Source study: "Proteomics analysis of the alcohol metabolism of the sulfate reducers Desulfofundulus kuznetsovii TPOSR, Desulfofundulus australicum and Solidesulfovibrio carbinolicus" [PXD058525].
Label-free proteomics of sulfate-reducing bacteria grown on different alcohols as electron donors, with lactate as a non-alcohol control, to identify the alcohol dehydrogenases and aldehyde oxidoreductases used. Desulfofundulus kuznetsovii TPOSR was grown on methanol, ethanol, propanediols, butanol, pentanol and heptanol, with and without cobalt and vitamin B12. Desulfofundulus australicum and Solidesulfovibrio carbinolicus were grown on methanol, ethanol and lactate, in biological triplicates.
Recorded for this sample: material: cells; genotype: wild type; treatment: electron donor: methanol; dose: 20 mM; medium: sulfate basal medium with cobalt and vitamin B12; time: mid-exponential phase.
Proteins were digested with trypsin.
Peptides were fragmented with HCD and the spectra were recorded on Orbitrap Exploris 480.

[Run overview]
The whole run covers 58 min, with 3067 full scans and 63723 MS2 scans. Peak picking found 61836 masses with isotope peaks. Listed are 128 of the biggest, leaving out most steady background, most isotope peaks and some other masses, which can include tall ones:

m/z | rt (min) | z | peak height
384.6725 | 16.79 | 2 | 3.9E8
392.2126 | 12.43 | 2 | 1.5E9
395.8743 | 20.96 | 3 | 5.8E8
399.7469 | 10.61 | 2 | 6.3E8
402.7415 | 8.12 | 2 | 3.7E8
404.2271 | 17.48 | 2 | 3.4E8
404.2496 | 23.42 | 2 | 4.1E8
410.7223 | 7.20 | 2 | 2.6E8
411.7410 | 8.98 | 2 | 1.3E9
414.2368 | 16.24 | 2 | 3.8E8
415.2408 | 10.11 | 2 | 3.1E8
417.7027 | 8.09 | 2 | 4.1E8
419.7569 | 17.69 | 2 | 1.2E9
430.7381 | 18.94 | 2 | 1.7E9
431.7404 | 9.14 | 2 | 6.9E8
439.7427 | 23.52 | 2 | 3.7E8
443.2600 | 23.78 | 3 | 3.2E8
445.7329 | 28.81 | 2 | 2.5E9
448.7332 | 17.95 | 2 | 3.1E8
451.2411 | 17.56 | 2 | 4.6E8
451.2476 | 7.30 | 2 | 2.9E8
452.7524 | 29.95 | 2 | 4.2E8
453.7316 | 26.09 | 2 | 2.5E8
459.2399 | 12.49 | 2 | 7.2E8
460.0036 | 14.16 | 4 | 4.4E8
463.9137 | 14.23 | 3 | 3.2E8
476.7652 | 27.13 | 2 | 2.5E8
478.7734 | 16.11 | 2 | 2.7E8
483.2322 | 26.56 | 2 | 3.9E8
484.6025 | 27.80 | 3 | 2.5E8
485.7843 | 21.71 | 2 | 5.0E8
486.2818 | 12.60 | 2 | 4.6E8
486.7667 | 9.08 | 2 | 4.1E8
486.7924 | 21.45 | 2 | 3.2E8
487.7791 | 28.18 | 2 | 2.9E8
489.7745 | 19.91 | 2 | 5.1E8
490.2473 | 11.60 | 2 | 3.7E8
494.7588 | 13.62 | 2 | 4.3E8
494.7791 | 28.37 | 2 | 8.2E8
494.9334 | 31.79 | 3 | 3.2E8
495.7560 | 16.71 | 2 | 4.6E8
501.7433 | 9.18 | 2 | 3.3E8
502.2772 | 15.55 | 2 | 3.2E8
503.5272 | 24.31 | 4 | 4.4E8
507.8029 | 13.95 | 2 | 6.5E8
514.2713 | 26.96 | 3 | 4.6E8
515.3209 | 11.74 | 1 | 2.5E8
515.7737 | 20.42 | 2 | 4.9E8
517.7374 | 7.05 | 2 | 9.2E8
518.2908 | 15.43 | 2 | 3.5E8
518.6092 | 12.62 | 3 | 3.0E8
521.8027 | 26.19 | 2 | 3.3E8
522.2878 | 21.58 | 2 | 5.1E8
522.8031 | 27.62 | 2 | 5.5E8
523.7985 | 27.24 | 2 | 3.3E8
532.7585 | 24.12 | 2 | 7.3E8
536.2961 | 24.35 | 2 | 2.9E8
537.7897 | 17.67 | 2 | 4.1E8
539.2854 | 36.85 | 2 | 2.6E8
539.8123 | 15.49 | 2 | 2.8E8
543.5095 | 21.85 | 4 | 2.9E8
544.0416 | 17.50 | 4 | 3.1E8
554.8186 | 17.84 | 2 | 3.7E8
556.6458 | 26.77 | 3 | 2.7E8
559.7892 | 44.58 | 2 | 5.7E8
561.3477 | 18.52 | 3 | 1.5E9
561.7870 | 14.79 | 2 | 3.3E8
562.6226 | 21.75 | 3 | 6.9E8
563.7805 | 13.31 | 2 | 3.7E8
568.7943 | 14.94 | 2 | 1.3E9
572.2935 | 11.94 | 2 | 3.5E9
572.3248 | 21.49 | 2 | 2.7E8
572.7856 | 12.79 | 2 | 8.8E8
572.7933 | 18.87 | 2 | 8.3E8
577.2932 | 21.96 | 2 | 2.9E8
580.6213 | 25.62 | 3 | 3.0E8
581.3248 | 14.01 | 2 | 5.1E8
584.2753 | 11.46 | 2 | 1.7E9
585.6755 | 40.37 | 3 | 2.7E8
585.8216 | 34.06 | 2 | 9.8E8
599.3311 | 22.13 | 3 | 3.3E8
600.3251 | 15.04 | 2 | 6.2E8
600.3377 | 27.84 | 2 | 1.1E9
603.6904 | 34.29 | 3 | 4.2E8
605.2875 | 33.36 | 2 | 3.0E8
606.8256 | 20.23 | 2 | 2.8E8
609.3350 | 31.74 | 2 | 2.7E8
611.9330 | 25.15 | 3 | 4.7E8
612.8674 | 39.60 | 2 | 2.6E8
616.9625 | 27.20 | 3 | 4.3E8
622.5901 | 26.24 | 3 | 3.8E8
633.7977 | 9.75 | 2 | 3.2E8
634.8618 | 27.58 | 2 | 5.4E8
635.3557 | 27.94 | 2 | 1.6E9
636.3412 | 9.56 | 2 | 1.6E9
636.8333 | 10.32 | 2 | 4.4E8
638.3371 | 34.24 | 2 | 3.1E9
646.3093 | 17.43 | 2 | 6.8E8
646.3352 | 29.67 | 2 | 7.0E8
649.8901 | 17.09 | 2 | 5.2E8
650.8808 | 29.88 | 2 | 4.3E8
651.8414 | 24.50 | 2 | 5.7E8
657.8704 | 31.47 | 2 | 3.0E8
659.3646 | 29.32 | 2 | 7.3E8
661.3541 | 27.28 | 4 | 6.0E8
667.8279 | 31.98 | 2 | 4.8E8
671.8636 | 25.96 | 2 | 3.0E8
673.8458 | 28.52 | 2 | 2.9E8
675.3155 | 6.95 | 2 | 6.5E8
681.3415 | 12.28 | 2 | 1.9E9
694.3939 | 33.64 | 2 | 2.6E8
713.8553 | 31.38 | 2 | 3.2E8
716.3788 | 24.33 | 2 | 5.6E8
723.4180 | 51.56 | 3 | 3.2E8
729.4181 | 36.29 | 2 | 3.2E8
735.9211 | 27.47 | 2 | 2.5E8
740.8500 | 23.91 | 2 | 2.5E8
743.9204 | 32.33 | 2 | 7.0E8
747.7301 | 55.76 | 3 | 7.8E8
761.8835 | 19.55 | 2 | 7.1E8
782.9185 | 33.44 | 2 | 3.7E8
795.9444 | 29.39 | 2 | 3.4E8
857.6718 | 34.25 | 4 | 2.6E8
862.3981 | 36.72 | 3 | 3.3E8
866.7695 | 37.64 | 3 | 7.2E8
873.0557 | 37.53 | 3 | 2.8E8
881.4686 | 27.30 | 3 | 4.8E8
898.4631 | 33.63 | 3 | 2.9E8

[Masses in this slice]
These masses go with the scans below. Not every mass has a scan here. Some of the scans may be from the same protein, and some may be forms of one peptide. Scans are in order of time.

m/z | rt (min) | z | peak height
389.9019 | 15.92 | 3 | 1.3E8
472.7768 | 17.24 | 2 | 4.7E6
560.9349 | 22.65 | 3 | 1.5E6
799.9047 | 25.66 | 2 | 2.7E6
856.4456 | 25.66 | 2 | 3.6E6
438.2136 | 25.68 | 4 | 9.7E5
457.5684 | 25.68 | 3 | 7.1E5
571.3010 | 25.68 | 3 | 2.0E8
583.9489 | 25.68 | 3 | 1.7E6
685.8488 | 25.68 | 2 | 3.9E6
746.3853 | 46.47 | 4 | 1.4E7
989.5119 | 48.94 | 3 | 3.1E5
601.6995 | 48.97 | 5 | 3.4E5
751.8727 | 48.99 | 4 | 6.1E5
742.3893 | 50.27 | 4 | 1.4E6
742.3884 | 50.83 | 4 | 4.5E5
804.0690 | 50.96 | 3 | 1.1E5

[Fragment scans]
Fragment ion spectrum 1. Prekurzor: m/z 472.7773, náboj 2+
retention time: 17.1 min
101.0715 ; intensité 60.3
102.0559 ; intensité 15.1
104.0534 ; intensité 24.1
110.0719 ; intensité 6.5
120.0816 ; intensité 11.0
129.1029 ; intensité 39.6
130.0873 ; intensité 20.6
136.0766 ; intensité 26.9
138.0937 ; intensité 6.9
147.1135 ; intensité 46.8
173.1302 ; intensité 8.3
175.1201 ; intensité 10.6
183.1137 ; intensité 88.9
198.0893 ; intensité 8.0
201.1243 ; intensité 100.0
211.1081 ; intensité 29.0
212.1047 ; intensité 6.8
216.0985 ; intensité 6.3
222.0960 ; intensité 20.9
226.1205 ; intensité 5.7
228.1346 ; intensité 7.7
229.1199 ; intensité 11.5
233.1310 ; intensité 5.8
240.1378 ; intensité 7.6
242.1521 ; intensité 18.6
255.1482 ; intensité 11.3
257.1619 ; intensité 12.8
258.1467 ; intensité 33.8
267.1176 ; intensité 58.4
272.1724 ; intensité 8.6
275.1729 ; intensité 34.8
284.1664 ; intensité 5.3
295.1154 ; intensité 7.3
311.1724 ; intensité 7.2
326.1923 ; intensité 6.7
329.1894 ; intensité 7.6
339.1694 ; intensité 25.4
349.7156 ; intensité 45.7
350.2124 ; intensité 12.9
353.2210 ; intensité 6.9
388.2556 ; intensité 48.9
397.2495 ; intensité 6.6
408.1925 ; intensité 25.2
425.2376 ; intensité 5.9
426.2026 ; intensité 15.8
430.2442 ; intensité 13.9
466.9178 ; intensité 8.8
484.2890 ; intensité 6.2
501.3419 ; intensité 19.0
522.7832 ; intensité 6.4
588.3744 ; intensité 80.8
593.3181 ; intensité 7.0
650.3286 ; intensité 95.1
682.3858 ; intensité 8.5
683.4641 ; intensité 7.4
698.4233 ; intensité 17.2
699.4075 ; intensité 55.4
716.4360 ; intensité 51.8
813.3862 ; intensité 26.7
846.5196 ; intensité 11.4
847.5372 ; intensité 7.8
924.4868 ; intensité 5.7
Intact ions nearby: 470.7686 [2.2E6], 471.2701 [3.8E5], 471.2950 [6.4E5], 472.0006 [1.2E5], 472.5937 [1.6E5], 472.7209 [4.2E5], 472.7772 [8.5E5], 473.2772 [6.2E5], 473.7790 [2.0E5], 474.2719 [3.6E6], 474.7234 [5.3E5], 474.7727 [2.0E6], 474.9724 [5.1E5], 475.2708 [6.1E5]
First choice: EVQSILQK (high)
Annotation: a2 201.1243, y5 588.3744, imm(Q) 101.0715, y6-NH3 699.4075, y6 716.4360, y3 388.2556, y1 147.1135, y6-H2O²⁺ 349.7156, y1-H2O 129.1029, y2 275.1729, y2-NH3 258.1467, b2-H2O 211.1081, b3-H2O 339.1694, y1-NH3 130.0873, y4 501.3419, int LQ 242.1521, y6-H2O 698.4233, b4-H2O 426.2026, a1 102.0559, y2-H2O 257.1619, b2 229.1199, int QS-H2O 198.0893, int VQ 228.1346, int QS 216.0985

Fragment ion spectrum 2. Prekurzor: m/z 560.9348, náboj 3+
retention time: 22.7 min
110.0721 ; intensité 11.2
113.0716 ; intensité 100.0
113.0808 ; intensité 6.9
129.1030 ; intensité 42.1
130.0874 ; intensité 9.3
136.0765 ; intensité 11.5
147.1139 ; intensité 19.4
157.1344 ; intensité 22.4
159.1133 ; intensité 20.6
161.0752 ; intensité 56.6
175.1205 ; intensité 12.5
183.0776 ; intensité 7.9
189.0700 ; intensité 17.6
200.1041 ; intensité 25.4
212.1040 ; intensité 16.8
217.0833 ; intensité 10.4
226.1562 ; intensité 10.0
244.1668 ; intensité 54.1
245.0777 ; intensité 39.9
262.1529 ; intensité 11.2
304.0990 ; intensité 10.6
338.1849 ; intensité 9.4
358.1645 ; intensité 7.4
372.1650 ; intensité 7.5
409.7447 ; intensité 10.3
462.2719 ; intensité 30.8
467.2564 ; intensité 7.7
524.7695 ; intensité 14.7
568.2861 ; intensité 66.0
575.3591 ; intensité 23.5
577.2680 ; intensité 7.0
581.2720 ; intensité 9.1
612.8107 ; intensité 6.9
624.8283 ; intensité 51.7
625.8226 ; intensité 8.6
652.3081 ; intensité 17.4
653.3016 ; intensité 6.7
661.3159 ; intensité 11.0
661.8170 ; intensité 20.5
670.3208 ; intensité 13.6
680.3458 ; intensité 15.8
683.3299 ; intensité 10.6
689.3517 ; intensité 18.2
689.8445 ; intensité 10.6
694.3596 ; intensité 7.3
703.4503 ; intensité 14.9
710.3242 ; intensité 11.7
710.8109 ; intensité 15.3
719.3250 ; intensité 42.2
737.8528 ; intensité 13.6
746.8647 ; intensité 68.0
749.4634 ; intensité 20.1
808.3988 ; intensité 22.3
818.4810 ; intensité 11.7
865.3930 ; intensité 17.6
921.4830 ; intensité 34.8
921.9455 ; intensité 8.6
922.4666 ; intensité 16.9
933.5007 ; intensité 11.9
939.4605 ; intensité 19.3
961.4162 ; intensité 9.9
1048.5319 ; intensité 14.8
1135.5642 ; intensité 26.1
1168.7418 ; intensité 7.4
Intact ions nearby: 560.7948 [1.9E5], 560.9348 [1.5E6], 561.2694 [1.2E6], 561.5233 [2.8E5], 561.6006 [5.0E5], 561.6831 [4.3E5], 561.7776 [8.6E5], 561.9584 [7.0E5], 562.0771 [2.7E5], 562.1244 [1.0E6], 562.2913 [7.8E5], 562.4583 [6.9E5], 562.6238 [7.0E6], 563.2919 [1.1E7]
First choice: GMDELSDDDKLTVSR (high)
Annotation: y13²⁺ 746.8647, y10²⁺ 568.2861, a2 161.0752, y11²⁺ 624.8283, int DE 245.0777, y4 462.2719, y10 1135.5642, y5 575.3591, y12²⁺ 689.3517, b2 189.0700, y12-H2O²⁺ 680.3458, y6 703.4503, y9 1048.5319, y9²⁺ 524.7695, y13-H2O²⁺ 737.8528, y1 175.1205, y8 933.5007, y7 818.4810, b13²⁺ 710.3242, y2 262.1529, b3 304.0990, int DE-CO 217.0833, y7²⁺ 409.7447, y8²⁺ 467.2564, int DEL 358.1645

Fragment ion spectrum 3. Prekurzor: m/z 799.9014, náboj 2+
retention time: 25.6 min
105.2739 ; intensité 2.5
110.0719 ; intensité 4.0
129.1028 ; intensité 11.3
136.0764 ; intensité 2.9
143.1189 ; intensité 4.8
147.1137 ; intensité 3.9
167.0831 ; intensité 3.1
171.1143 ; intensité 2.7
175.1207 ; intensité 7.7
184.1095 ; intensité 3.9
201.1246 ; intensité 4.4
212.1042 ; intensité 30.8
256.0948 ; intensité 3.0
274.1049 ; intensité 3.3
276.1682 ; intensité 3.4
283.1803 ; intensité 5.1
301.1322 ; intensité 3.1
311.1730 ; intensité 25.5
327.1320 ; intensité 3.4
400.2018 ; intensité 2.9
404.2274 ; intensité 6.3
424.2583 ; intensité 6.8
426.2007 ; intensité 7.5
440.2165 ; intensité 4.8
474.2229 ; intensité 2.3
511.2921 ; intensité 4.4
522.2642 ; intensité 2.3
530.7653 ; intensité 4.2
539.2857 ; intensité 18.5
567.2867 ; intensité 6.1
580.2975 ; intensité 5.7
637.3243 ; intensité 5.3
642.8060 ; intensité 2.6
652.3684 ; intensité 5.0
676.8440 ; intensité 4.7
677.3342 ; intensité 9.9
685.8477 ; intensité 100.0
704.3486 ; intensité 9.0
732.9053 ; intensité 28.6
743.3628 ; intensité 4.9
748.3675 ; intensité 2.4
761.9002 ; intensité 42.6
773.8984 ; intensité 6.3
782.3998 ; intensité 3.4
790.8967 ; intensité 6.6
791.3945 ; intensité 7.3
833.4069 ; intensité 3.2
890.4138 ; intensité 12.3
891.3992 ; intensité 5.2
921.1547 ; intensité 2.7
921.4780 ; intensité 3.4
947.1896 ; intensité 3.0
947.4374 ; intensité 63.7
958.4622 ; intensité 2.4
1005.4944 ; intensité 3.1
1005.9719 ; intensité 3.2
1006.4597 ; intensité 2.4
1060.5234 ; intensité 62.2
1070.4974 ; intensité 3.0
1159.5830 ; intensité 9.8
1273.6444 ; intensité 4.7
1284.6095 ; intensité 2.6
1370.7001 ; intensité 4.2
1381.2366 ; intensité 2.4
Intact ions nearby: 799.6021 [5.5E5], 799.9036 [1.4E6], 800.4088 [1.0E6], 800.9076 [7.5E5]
First choice: LDPNVLGGEHYGTAR (high)
Annotation: y13²⁺ 685.8477, y9 947.4374, y10 1060.5234, int PN 212.1042, int PNV 311.1730, b5 539.2857, y8 890.4138, b13²⁺ 677.3342, y11 1159.5830, y6 704.3486, y1 175.1207, int DPNV 426.2007, p-NH3²⁺ 791.3945, int PNVL 424.2583, p-H2O²⁺ 790.8967, y4 404.2274, y5 567.2867, y11²⁺ 580.2975, y12²⁺ 637.3243, b6 652.3684, y14²⁺ 743.3628, b4 440.2165, int LG-CO 143.1189, y13-H2O²⁺ 676.8440, y12 1273.6444, a5 511.2921, a2 201.1246, y13 1370.7001, y10²⁺ 530.7653, imm(H) 110.0719, int PN-CO 184.1095, int DPN 327.1320, y7 833.4069, int HY 301.1322, imm(Y) 136.0764, int LG 171.1143, b5-NH3 522.2642, y9²⁺ 474.2229

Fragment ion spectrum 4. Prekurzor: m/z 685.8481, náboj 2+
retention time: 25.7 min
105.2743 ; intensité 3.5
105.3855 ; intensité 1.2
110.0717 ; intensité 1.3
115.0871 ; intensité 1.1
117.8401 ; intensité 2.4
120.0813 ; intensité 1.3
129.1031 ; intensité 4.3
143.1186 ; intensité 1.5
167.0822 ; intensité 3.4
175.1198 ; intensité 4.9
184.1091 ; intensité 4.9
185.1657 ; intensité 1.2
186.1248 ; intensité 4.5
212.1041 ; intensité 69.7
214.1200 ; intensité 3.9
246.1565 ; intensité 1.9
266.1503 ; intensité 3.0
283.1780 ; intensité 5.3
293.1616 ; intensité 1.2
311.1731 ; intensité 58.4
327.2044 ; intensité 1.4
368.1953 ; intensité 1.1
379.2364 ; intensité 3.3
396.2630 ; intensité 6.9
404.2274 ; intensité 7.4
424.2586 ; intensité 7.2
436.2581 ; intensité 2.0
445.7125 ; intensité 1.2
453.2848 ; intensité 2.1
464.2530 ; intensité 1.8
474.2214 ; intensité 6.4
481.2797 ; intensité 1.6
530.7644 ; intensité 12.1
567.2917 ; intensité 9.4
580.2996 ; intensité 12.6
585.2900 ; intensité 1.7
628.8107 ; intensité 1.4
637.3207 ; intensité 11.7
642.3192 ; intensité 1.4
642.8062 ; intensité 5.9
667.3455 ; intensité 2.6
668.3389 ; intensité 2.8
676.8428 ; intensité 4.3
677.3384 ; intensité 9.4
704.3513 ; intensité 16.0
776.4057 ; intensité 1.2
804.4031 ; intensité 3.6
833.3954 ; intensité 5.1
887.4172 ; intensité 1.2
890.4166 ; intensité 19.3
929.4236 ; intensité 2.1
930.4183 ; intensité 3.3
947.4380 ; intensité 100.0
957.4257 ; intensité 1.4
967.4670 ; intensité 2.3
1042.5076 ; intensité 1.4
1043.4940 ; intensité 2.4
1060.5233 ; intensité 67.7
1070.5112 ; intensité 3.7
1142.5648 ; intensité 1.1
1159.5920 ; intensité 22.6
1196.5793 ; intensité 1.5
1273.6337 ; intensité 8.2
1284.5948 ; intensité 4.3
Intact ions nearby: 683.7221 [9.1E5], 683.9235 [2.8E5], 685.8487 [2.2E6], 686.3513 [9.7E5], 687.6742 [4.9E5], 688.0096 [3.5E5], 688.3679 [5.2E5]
Relative to scan 3, the neutral mass is about 228.11 Da lighter. The two peak together, so the shorter may have broken off the longer in the ion source. Recurring here: that scan's y9, y9²⁺, y10, y10²⁺, y11, y11²⁺, y12 and y12²⁺. Shifted by that mass: scan 3's b4 to 212.1041 (b2 here), b5 to 311.1731 (b3 here), b6 to 424.2586 (b4 here).
First choice: PNVLGGEHYGTAR (high)
Annotation: y9 947.4380, b2 212.1041, y10 1060.5233, b3 311.1731, y11 1159.5920, y8 890.4166, y6 704.3513, y11²⁺ 580.2996, y10²⁺ 530.7644, y12²⁺ 637.3207, p-NH3²⁺ 677.3384, y5 567.2917, y12 1273.6337, y4 404.2274, b4 424.2586, a4 396.2630, y9²⁺ 474.2214, a3 283.1780, y7 833.3954, a2 184.1091, y1 175.1198, int NV-CO 186.1248, p-H2O²⁺ 676.8428, int NV 214.1200, b8 804.4031, y9-NH3 930.4183, b7 667.3455, y10-NH3 1043.4940, b9 967.4670, y9-H2O 929.4236, a5 453.2848, y2 246.1565, b5-NH3 464.2530, b5 481.2797, b12 1196.5793, int NVL 327.2044, y10-H2O 1042.5076, y12-NH3²⁺ 628.8107, imm(H) 110.0717, b3-H2O 293.1616, a8 776.4057, y8²⁺ 445.7125, y11-NH3 1142.5648

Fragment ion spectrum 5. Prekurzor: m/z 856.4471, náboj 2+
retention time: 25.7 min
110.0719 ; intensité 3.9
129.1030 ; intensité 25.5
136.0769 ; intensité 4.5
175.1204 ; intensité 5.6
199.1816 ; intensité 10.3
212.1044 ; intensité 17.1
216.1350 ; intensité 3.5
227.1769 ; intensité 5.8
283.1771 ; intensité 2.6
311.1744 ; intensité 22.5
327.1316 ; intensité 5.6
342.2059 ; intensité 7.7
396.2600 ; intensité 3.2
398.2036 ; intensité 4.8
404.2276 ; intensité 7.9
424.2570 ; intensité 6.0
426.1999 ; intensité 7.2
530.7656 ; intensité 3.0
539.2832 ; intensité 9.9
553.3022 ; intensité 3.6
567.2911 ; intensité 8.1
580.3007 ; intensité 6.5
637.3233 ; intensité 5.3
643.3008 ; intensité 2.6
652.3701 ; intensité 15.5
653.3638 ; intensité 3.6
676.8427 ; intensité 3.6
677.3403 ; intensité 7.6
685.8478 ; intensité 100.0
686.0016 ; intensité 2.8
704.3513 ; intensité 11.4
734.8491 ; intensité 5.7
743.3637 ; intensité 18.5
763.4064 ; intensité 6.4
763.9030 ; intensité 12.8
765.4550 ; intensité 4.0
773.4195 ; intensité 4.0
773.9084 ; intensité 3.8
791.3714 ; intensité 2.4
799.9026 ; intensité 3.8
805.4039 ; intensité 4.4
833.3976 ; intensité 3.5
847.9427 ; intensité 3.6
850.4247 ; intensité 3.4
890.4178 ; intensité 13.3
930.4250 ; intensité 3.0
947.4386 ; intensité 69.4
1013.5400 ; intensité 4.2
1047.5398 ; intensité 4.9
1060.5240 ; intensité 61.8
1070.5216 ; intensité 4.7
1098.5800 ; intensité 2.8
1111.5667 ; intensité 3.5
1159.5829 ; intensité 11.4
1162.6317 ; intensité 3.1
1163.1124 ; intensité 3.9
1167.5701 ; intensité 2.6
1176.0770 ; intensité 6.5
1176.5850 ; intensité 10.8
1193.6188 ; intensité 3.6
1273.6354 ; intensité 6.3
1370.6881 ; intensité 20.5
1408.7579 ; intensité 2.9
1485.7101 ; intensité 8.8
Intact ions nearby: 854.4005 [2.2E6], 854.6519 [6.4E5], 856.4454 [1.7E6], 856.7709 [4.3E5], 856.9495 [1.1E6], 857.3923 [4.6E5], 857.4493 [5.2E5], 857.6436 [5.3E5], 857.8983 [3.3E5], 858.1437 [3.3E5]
Relative to scan 3, the neutral mass is about 113.09 Da heavier. The two peak together, so the shorter may have broken off the longer in the ion source. The peaks in common include that scan's y10²⁺, y11, y11²⁺, y12, y12²⁺, y13, y13²⁺ and y14²⁺. Shifted by that mass: scan 3's b4 to 553.3022 (b5 here), b5 to 652.3701 (b6 here), b6 to 765.4550 (b7 here).
First choice: ILDPNVLGGEHYGTAR (high)
Annotation: y13²⁺ 685.8478, y9 947.4386, y10 1060.5240, int PNV 311.1744, y13 1370.6881, y14²⁺ 743.3637, int PN 212.1044, b6 652.3701, y8 890.4178, y6 704.3513, y11 1159.5829, a2 199.1816, y14 1485.7101, y5 567.2911, y4 404.2276, b3 342.2059, y13-NH3²⁺ 677.3403, int DPNV 426.1999, y11²⁺ 580.3007, y12 1273.6354, int PNVL 424.2570, b2 227.1769, y14-NH3²⁺ 734.8491, int DPN 327.1316, y1 175.1204, y12²⁺ 637.3233, imm(Y) 136.0769, b7 765.4550, imm(H) 110.0719, y15²⁺ 799.9026, b5 553.3022, y13-H2O²⁺ 676.8427, y7 833.3976, y10²⁺ 530.7656

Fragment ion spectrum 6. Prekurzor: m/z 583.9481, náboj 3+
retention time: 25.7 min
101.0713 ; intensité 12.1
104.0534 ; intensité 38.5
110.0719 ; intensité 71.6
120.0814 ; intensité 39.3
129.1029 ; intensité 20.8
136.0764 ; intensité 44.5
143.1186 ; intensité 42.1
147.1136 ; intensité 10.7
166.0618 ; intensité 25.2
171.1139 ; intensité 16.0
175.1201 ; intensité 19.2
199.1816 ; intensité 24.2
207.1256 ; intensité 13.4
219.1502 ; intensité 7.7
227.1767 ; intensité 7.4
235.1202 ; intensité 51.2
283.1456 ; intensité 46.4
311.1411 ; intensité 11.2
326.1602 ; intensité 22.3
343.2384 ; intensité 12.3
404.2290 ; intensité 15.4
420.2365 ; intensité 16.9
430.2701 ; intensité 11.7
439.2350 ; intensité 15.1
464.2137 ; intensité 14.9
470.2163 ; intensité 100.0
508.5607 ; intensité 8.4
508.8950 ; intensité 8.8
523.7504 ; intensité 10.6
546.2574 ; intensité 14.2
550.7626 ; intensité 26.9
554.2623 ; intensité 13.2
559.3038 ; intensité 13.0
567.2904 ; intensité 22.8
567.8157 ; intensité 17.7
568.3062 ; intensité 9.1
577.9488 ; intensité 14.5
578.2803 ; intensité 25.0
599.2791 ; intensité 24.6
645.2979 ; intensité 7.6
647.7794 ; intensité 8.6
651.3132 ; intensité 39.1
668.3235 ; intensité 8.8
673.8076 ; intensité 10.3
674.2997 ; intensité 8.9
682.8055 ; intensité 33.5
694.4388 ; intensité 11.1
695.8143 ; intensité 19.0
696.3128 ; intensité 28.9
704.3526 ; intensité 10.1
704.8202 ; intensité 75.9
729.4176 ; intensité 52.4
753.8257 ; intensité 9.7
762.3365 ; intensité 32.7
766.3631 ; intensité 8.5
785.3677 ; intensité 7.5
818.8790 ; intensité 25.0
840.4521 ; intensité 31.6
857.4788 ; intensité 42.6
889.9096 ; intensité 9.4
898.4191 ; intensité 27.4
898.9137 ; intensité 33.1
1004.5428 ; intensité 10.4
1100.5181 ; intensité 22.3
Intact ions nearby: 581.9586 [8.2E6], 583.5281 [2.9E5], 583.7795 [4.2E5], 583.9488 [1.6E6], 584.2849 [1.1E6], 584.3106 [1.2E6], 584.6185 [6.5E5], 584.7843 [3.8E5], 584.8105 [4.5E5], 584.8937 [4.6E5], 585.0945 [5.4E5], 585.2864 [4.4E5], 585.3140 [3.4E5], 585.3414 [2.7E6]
Compared with scan 5, this peptide measures about 37.94 Da heavier. Recurring here: scan 5's b2, y1, y4, y5 and y6. Shifted by that mass, divided by the ion's charge: that scan's y11²⁺ to 599.2791, y13²⁺ to 704.8202, y14²⁺ to 762.3365, y15²⁺ to 818.8790.
First choice: ILDPNVLGGEHYGTAR + a calcium ion in place of two protons (+37.947 Da) (site open) (fairly high)
Annotation: y13³⁺ 470.2163, y13²⁺ 704.8202, imm(H) 110.0719, imm(Y) 136.0764, y14²⁺ 762.3365, y13-NH3²⁺ 696.3128, p-NH3³⁺ 578.2803, y15²⁺ 818.8790, y11²⁺ 599.2791, a2 199.1816, y5 567.2904, y1 175.1201, y13-H2O²⁺ 695.8143, y4 404.2290, p-H2O³⁺ 577.9488, y15³⁺ 546.2574, b12²⁺ 673.8076, y6 704.3526, y14-NH3²⁺ 753.8257, y14³⁺+i 508.8950, y12-NH3²⁺ 647.7794, y14³⁺ 508.5607, b2 227.1767

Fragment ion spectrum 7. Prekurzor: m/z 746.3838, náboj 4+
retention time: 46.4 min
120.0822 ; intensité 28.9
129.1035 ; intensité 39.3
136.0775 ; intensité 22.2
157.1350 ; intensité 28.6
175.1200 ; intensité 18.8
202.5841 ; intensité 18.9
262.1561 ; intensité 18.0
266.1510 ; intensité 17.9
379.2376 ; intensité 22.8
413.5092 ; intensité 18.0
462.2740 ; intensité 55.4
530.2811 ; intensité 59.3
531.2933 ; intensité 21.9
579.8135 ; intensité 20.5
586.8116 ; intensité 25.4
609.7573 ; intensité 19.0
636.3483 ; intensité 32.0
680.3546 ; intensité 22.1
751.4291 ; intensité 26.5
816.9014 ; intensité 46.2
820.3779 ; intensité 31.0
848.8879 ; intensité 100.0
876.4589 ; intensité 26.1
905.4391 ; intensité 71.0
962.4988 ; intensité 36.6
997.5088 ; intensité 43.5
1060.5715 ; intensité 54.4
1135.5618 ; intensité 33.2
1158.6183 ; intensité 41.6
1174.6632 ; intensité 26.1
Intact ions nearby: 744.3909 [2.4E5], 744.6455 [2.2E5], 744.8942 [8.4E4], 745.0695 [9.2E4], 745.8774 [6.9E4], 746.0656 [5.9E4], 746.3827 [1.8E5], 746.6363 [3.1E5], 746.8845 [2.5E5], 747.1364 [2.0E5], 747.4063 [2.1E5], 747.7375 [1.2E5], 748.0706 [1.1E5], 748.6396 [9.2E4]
Relative to scan 2, the neutral mass is about 1301.72 Da heavier. Shared peaks include scan 2's y1, y2, y4 and y10.
First choice: YKDLQDIIAILGM[Oxidation]DELSDDDKLTVSR (fairly high)
Annotation: y15²⁺ 848.8879, y16²⁺ 905.4391, y4 462.2740, b9 1060.5715, y15-CH4SO²⁺ 816.9014, y18²⁺ 997.5088, y10 1135.5618, y14²⁺ 820.3779, b7 876.4589, imm(Y) 136.0775, y12-H2O²⁺ 680.3546, y1 175.1200, y2 262.1561

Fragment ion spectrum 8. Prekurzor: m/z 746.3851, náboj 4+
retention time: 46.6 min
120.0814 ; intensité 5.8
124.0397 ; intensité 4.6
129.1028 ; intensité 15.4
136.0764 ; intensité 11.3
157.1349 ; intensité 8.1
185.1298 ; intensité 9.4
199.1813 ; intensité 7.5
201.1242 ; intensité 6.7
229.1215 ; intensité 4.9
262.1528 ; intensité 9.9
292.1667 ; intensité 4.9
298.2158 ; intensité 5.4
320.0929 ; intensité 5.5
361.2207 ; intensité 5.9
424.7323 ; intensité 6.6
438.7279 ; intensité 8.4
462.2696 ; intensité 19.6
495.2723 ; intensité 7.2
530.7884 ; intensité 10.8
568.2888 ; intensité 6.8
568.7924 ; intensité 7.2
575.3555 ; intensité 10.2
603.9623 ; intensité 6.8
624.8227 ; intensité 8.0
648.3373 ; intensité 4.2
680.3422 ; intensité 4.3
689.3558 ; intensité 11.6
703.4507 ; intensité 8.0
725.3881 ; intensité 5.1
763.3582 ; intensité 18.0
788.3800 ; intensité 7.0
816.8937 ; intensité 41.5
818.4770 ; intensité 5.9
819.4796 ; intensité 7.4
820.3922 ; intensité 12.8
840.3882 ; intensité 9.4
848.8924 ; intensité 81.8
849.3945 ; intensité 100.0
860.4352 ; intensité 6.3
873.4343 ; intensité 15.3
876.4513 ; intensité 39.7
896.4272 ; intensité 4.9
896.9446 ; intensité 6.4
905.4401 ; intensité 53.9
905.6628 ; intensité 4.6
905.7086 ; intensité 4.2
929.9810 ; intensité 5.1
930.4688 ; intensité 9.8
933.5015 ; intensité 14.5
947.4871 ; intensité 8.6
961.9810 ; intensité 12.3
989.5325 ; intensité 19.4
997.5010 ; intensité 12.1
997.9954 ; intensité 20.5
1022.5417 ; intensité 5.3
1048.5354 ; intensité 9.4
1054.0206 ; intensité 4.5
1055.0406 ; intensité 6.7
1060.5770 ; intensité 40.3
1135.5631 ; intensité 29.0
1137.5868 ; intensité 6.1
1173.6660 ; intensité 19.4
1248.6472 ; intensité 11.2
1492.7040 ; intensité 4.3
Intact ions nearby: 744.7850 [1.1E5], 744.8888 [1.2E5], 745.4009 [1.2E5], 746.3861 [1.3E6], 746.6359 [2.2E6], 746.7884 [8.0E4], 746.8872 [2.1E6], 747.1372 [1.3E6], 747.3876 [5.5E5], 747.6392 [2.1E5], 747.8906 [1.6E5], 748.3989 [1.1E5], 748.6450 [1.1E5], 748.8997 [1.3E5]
Same precursor as scan 7 and at about the same time. Recurring here: that scan's b9, y2, y4, y10, y14²⁺, y15²⁺, y16²⁺ and y18²⁺.
First choice: YKDLQDIIAILGM[Oxidation]DELSDDDKLTVSR (high)
Annotation: y15²⁺+i 849.3945, y15²⁺ 848.8924, y16²⁺ 905.4401, y15-CH4SO²⁺ 816.8937, b9 1060.5770, b7 876.4513, y10 1135.5631, y18²⁺+i 997.9954, y4 462.2696, b8 989.5325, b10 1173.6660, b6 763.3582, y16-CH4SO²⁺ 873.4343, y8 933.5015, y14²⁺ 820.3922, y17²⁺ 961.9810, y18²⁺ 997.5010, y12²⁺ 689.3558, imm(Y) 136.0764, y11 1248.6472, b9²⁺ 530.7884, y5 575.3555, y2 262.1528, int IA 185.1298, y15-NH3²⁺ 840.3882, y9 1048.5354, b7²⁺ 438.7279, int IA-CO 157.1349, y6 703.4507, y11²⁺ 624.8227, y10²⁺+i 568.7924, b8²⁺ 495.2723, y14-CH4SO²⁺ 788.3800, y10²⁺ 568.2888, y16³⁺ 603.9623, int LS 201.1242, y7 818.4770, y3 361.2207, int GM[Oxidation]D 320.0929, int IIA 298.2158, y17-CH4SO²⁺ 929.9810, y16-H2O²⁺ 896.4272, int DL 229.1215, b2 292.1667, y19²⁺ 1054.0206, y12-H2O²⁺ 680.3422, y13 1492.7040, b5 648.3373

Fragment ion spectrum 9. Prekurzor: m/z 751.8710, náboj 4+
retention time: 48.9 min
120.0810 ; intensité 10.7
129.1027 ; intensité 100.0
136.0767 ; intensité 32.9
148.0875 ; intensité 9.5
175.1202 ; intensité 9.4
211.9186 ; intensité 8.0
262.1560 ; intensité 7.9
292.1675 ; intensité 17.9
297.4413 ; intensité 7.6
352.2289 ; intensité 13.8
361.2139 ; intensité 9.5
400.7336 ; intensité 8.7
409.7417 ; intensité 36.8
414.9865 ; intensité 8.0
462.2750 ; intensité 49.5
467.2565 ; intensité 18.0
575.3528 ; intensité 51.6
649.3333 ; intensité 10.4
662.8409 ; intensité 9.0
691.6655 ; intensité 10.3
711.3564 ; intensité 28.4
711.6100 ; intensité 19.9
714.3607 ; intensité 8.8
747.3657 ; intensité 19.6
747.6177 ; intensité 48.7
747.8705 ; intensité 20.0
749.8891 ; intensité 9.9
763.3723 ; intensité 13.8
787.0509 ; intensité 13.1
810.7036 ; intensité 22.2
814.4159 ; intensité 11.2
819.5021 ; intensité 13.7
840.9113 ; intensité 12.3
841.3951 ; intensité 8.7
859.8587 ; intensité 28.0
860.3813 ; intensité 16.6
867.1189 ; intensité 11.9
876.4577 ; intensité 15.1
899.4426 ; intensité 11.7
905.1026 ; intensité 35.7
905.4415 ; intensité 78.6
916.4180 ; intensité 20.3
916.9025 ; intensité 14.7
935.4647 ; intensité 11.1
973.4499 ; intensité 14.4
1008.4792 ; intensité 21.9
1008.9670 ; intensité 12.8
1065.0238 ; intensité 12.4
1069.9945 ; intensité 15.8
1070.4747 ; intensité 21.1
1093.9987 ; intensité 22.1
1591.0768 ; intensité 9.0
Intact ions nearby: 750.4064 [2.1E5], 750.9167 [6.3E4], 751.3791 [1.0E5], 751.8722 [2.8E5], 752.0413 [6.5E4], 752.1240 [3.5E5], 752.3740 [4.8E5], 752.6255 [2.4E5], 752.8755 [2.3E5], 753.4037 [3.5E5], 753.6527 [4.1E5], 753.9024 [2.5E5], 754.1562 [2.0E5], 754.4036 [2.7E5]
Compared with scan 8, this peptide measures about 21.94 Da heavier. Recurring here: that scan's b2, b6, b7, y2, y3, y4 and y5. Moved by the same mass, divided by the ion's charge: scan 8's y15²⁺ to 859.8587, y16²⁺ to 916.4180, y18²⁺ to 1008.4792.
First choice: YKDLQDIIAILGMDELSDDDKLTVSR + a calcium ion in place of two protons (+37.947 Da) (site open) (fairly high)
Annotation: y24³⁺+i 905.4415, y5 575.3528, y4 462.2750, p-NH3⁴⁺ 747.6177, y7²⁺ 409.7417, y24³⁺ 905.1026, imm(Y) 136.0767, y15²⁺ 859.8587, b21³⁺ 810.7036, b19²⁺ 1093.9987, y18²⁺ 1008.4792, y16²⁺ 916.4180, p-NH3⁴⁺+i 747.8705, p-H2O⁴⁺ 747.3657, y8²⁺ 467.2565, b2 292.1675, b7 876.4577, y6²⁺ 352.2289, b6 763.3723, y19²⁺ 1065.0238, b16²⁺ 935.4647, y3 361.2139, y1 175.1202, y7-H2O²⁺ 400.7336, y2 262.1560

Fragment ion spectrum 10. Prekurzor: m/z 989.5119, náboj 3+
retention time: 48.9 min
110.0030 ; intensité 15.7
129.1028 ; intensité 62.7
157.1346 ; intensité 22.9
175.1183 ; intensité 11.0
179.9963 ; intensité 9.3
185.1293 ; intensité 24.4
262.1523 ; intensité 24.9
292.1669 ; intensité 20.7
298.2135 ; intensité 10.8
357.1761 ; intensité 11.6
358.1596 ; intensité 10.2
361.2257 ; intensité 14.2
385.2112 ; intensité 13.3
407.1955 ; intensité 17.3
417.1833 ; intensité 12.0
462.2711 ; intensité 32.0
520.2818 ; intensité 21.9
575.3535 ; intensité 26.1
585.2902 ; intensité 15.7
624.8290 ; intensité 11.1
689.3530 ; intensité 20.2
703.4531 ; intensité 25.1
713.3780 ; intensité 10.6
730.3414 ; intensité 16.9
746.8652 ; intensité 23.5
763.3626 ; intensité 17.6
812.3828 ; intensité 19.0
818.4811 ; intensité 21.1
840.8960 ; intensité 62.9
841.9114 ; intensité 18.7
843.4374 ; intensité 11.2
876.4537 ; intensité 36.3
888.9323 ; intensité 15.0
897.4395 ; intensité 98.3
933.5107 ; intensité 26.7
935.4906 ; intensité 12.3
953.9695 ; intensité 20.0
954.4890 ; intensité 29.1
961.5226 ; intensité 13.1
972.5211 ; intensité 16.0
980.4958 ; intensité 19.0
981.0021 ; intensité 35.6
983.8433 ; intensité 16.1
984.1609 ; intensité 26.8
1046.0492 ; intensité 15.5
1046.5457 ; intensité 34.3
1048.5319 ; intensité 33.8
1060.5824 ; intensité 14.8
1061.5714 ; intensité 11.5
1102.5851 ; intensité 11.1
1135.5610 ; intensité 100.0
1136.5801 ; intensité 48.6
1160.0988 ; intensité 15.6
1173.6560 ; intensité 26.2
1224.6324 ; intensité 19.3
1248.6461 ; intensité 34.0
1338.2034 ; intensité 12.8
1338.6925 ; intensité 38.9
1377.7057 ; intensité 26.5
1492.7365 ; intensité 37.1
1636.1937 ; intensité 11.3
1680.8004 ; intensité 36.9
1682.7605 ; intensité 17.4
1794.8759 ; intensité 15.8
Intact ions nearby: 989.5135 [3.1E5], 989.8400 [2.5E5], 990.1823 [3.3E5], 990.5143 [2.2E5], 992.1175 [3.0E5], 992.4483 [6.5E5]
Against scan 7, the neutral mass is about 15.99 Da lighter. The peaks in common include scan 7's b7, b9, y1, y2, y4 and y10. Moved by the same mass, divided by the ion's charge: scan 7's y14²⁺ to 812.3828, y15²⁺ to 840.8960, y16²⁺ to 897.4395.
First choice: YKDLQDIIAILGMDELSDDDKLTVSR (high)
Annotation: y10 1135.5610, y16²⁺ 897.4395, y15²⁺ 840.8960, y13 1492.7365, y15 1680.8004, b7 876.4537, y18-NH3²⁺ 981.0021, y19²⁺+i 1046.5457, y11 1248.6461, y9 1048.5319, y4 462.2711, y8 933.5107, y12 1377.7057, b10 1173.6560, y5 575.3535, y6 703.4531, y2 262.1523, int IA 185.1293, y13²⁺ 746.8652, int IA-CO 157.1346, b4 520.2818, y7 818.4811, b2 292.1669, y12²⁺ 689.3530, y17²⁺ 953.9695, y18-H2O²⁺ 980.4958, y14²⁺ 812.3828, b6 763.3626, b3 407.1955, p-NH3³⁺ 983.8433, b8-NH3 972.5211, y21²⁺ 1160.0988, y19²⁺ 1046.0492, y16-NH3²⁺ 888.9323, b9 1060.5824, y3 361.2257, y24²⁺ 1338.2034, int LGMD 417.1833, y20²⁺ 1102.5851, y11²⁺ 624.8290, y1 175.1183, int IIA 298.2135

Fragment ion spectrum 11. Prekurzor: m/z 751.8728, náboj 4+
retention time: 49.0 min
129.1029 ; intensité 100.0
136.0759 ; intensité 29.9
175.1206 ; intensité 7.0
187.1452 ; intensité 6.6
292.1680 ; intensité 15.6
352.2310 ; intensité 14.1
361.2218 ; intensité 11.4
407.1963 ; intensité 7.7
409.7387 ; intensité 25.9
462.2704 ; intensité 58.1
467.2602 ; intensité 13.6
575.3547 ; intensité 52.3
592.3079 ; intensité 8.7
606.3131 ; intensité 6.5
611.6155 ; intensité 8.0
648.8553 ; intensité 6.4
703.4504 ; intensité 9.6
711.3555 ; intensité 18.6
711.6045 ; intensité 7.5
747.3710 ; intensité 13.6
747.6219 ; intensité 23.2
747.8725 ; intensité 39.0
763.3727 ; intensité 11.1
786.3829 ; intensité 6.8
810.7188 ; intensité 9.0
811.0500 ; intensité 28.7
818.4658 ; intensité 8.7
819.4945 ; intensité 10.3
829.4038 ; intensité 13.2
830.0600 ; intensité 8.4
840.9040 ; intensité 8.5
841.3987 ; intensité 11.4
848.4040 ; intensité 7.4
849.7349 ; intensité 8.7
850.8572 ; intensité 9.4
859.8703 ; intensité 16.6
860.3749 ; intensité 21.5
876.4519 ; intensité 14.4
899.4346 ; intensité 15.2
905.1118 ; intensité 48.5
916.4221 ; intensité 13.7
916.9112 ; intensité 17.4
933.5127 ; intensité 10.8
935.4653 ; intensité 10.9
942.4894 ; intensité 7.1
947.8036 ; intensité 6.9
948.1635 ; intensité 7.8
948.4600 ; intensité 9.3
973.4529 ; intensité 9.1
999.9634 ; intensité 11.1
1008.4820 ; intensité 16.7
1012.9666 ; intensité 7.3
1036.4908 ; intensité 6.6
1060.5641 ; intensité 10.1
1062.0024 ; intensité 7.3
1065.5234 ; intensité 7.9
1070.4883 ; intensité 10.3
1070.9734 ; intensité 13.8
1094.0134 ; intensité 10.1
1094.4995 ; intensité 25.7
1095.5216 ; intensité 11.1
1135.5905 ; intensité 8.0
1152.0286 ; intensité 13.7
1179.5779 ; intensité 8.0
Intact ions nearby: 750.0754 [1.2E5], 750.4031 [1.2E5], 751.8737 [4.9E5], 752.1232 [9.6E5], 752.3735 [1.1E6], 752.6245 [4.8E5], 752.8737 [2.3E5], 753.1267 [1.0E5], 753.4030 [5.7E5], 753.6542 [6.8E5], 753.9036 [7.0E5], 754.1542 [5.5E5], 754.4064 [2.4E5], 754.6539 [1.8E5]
Same precursor as scan 9 and at about the same time. Shared peaks include scan 9's y5, y6²⁺, y7²⁺, y8²⁺, y15²⁺, y16²⁺, y18²⁺ and y24³⁺.
First choice: YKDLQDIIAILGMDELSDDDKLTVSR with a calcium ion in place of two protons (+37.947 Da); the site is not settled (fairly high)
Annotation: y4 462.2704, y5 575.3547, y24³⁺ 905.1118, p-NH3⁴⁺+i 747.8725, imm(Y) 136.0759, y7²⁺ 409.7387, p-NH3⁴⁺ 747.6219, y15²⁺+i 860.3749, y18²⁺ 1008.4820, y15²⁺ 859.8703, b2 292.1680, b7 876.4519, y6²⁺ 352.2310, y16²⁺ 916.4221, y8²⁺ 467.2602, p-H2O⁴⁺ 747.3710, y3 361.2218, b6 763.3727, y18-NH3²⁺ 999.9634, b16²⁺ 935.4653, y8 933.5127, b9 1060.5641, b19²⁺ 1094.0134, y6 703.4504, y15-H2O²⁺ 850.8572, b21³⁺ 810.7188, y7 818.4658, y10 1135.5905, b3 407.1963, b22³⁺ 848.4040, y1 175.1206, y25³⁺ 947.8036, y21³⁺ 786.3829, b18²⁺ 1036.4908

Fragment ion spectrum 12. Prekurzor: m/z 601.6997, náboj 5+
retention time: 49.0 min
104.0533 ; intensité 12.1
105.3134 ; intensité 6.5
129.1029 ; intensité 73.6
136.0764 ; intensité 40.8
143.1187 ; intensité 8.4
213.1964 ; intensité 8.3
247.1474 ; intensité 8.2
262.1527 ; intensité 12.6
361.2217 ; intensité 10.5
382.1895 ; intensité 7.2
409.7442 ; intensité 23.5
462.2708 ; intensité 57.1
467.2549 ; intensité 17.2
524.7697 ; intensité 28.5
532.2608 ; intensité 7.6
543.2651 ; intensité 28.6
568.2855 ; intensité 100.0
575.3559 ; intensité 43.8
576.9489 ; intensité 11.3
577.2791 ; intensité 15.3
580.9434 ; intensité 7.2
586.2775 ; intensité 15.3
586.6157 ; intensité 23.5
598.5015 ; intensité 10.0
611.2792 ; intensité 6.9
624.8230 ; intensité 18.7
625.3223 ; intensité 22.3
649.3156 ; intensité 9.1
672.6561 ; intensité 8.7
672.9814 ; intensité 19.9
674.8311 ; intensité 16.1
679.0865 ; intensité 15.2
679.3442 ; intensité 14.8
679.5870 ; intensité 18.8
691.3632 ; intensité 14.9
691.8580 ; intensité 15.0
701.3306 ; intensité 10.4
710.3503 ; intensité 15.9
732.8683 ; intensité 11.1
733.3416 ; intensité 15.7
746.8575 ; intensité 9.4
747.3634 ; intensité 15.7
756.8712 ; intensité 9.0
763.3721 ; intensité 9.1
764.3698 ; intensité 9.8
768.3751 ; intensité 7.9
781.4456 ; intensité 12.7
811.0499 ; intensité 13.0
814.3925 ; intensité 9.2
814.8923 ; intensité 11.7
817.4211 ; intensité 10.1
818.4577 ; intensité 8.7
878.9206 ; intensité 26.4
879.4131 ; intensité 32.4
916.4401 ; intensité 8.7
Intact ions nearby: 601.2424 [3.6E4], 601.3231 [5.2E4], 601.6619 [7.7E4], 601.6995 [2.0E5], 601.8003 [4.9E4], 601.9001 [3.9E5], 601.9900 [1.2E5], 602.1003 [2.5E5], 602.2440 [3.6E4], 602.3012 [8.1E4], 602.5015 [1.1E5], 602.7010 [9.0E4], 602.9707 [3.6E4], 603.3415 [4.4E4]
First choice: unassigned

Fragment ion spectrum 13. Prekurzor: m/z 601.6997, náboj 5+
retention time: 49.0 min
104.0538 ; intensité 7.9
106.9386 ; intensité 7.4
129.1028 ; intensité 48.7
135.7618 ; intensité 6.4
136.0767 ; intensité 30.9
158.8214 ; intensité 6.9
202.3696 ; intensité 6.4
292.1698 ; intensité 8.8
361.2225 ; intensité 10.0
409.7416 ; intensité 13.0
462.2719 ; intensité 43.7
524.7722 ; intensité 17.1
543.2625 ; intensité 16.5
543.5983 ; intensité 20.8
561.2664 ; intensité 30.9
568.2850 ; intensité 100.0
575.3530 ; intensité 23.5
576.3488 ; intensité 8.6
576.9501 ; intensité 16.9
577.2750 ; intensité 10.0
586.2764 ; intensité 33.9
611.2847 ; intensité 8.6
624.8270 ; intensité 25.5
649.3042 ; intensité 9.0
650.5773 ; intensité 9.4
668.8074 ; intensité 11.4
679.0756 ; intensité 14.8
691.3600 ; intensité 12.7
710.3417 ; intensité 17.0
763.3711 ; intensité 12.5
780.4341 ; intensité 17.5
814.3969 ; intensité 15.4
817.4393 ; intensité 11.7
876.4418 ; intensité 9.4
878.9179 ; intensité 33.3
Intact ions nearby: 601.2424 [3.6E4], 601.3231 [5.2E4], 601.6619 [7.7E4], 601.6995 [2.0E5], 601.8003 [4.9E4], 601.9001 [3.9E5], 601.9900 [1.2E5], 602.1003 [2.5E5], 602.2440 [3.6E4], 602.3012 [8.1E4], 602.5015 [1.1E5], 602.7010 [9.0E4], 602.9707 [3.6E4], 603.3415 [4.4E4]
First choice: YKDLQDIIAILGMDELSDDDKLTVSR and a calcium ion in place of two protons (+37.947 Da), position not fixed by the fragments (low)
Annotation: y10²⁺ 568.2850, y4 462.2719, b15²⁺ 878.9179, imm(Y) 136.0767, y11²⁺ 624.8270, y5 575.3530, y9²⁺ 524.7722, y19³⁺ 710.3417, b14²⁺ 814.3969, y7²⁺ 409.7416, b6 763.3711, y3 361.2225, b7 876.4418, b2 292.1698, y16³⁺ 611.2847, imm(M) 104.0538

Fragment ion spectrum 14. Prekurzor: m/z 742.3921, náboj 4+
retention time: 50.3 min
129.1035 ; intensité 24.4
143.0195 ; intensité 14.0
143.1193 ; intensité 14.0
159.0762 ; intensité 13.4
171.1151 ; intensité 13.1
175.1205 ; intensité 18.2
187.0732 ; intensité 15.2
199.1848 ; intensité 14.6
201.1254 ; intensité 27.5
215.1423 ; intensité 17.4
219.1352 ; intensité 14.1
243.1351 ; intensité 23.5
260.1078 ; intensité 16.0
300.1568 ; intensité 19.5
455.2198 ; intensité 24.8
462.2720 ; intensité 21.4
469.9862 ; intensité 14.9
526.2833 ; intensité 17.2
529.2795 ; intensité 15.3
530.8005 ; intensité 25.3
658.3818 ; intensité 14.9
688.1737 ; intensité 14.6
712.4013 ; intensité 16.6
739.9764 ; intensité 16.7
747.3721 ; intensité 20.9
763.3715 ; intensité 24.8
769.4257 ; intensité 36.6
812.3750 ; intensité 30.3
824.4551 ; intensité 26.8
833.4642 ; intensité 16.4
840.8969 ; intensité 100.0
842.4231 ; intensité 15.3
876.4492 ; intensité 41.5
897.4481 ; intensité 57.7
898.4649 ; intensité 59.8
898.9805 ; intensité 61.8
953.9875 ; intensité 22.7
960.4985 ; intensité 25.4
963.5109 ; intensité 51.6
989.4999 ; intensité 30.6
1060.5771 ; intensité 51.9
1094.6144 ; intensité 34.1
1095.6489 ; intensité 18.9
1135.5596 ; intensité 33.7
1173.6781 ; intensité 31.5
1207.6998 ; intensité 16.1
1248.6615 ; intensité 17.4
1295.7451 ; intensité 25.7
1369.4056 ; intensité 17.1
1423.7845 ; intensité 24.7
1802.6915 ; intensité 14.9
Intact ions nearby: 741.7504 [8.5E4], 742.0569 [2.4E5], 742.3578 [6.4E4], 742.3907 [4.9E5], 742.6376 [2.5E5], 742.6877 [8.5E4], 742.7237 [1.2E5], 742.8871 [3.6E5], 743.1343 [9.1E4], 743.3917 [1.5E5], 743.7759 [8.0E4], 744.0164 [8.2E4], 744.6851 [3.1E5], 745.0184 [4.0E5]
Same neutral mass as scan 10, in a different charge state. Recurring here: scan 10's y1, y4, y10, y11, y14²⁺, y15²⁺, y16²⁺ and y17²⁺.
First choice: YKDLQDIIAILGMDELSDDDKLTVSR (fairly high)
Annotation: y15²⁺ 840.8969, y16²⁺ 897.4481, b9 1060.5771, b7 876.4492, y10 1135.5596, b10 1173.6781, y18²⁺ 989.4999, y14²⁺ 812.3750, b9²⁺ 530.8005, b6 763.3715, y17²⁺ 953.9875, y4 462.2720, y1 175.1205, y11 1248.6615
Probably mixed in: ADLEMQIESLTEELAYLKK (3+), giving b2 187.0732, b3 300.1568, y9 1094.6144, y10 1207.6998, y12 1423.7845

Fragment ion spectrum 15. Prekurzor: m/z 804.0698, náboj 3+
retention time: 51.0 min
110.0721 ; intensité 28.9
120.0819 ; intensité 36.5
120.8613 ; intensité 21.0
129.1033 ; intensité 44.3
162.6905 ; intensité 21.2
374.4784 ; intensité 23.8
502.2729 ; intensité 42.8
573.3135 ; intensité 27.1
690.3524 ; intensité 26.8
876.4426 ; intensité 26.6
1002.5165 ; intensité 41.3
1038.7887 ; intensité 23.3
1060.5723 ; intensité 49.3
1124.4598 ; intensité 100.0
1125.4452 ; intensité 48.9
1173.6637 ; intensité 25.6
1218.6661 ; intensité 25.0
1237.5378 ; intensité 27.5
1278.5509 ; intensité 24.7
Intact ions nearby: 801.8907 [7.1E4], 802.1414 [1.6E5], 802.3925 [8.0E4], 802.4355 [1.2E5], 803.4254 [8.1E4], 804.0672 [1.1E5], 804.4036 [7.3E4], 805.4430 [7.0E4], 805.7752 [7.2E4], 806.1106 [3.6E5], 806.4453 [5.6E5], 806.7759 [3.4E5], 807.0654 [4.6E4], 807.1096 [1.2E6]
Compared with scan 10, this peptide measures about 556.33 Da lighter. The peaks in common include that scan's b7, b9 and b10. Moved by the same mass: that scan's y15 to 1124.4598 (y10 here).
First choice: YKDLQDIIAILGMDELSDDDK (low)
Annotation: y10 1124.4598, b9 1060.5723, y1-H2O 129.1033, b4-H2O 502.2729, y18²⁺ 1002.5165, y11 1237.5378, b7 876.4426, b10 1173.6637

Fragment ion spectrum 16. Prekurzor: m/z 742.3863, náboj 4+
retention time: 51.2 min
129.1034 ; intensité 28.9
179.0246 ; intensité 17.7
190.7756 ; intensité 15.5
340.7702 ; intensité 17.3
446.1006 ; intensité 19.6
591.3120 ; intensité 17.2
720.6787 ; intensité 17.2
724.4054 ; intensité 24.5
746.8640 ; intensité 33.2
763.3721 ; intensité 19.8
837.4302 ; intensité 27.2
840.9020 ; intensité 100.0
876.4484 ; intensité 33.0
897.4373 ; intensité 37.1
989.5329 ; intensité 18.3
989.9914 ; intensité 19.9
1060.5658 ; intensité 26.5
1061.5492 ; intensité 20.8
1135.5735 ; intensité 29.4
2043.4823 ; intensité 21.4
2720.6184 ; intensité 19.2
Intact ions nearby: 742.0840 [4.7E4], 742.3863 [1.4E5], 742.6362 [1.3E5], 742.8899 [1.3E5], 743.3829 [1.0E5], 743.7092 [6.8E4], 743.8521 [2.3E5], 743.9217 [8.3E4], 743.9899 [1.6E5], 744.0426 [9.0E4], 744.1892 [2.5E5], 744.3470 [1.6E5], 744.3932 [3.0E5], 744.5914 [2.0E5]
Same neutral mass as scan 10, in a different charge state, but 2 min later. The peaks in common include scan 10's b6, b7, b9, y10, y13²⁺, y15²⁺ and y16²⁺.
First choice: YKDLQDIIAILGMDELSDDDKLTVSR (fairly high)
Annotation: y15²⁺ 840.9020, y16²⁺ 897.4373, y13²⁺ 746.8640, b7 876.4484, y10 1135.5735, b9 1060.5658, b6 763.3721, b8 989.5329

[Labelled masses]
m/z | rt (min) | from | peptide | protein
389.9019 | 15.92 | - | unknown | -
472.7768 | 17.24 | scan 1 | EVQSILQK | atpD
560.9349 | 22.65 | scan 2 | GMDELSDDDKLTVSR | atpD
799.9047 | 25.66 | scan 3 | LDPNVLGGEHYGTAR | atpD
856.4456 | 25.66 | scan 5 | ILDPNVLGGEHYGTAR | atpD
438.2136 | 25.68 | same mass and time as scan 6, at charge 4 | ILDPNVLGGEHYGTAR with a calcium ion in place of two protons (+37.947 Da); the site is not settled | atpD
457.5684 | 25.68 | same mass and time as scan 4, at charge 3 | PNVLGGEHYGTAR | atpD
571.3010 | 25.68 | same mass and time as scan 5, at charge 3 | ILDPNVLGGEHYGTAR | atpD
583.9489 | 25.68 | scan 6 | ILDPNVLGGEHYGTAR and a calcium ion in place of two protons (+37.947 Da), position not fixed by the fragments | atpD
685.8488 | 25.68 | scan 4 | PNVLGGEHYGTAR | atpD
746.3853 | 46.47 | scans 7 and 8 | YKDLQDIIAILGM[Oxidation]DELSDDDKLTVSR | atpD
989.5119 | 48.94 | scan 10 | YKDLQDIIAILGMDELSDDDKLTVSR | atpD
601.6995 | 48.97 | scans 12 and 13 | YKDLQDIIAILGMDELSDDDKLTVSR + a calcium ion in place of two protons (+37.947 Da) (site open) (only a guess) | atpD, if the peptide is right
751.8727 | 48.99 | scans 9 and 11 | YKDLQDIIAILGMDELSDDDKLTVSR with a calcium ion in place of two protons (+37.947 Da) (unlocalised) | atpD
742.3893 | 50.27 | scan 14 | YKDLQDIIAILGMDELSDDDKLTVSR | atpD
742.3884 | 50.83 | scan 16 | YKDLQDIIAILGMDELSDDDKLTVSR | atpD
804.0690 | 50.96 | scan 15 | YKDLQDIIAILGMDELSDDDK (uncertain) | atpD, if the peptide is right

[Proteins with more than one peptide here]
- Scans 1, 2, 3, 4, 5, 6, 7, 8, 9, 10, 11, 14 and 16: 6 peptides of ATP synthase subunit beta (atpD, A0A4P6I4U9, Solidesulfovibrio carbinolicus). These scans cover residues 354-403 of its 470 residues. Scans 13 and 15 may belong here too.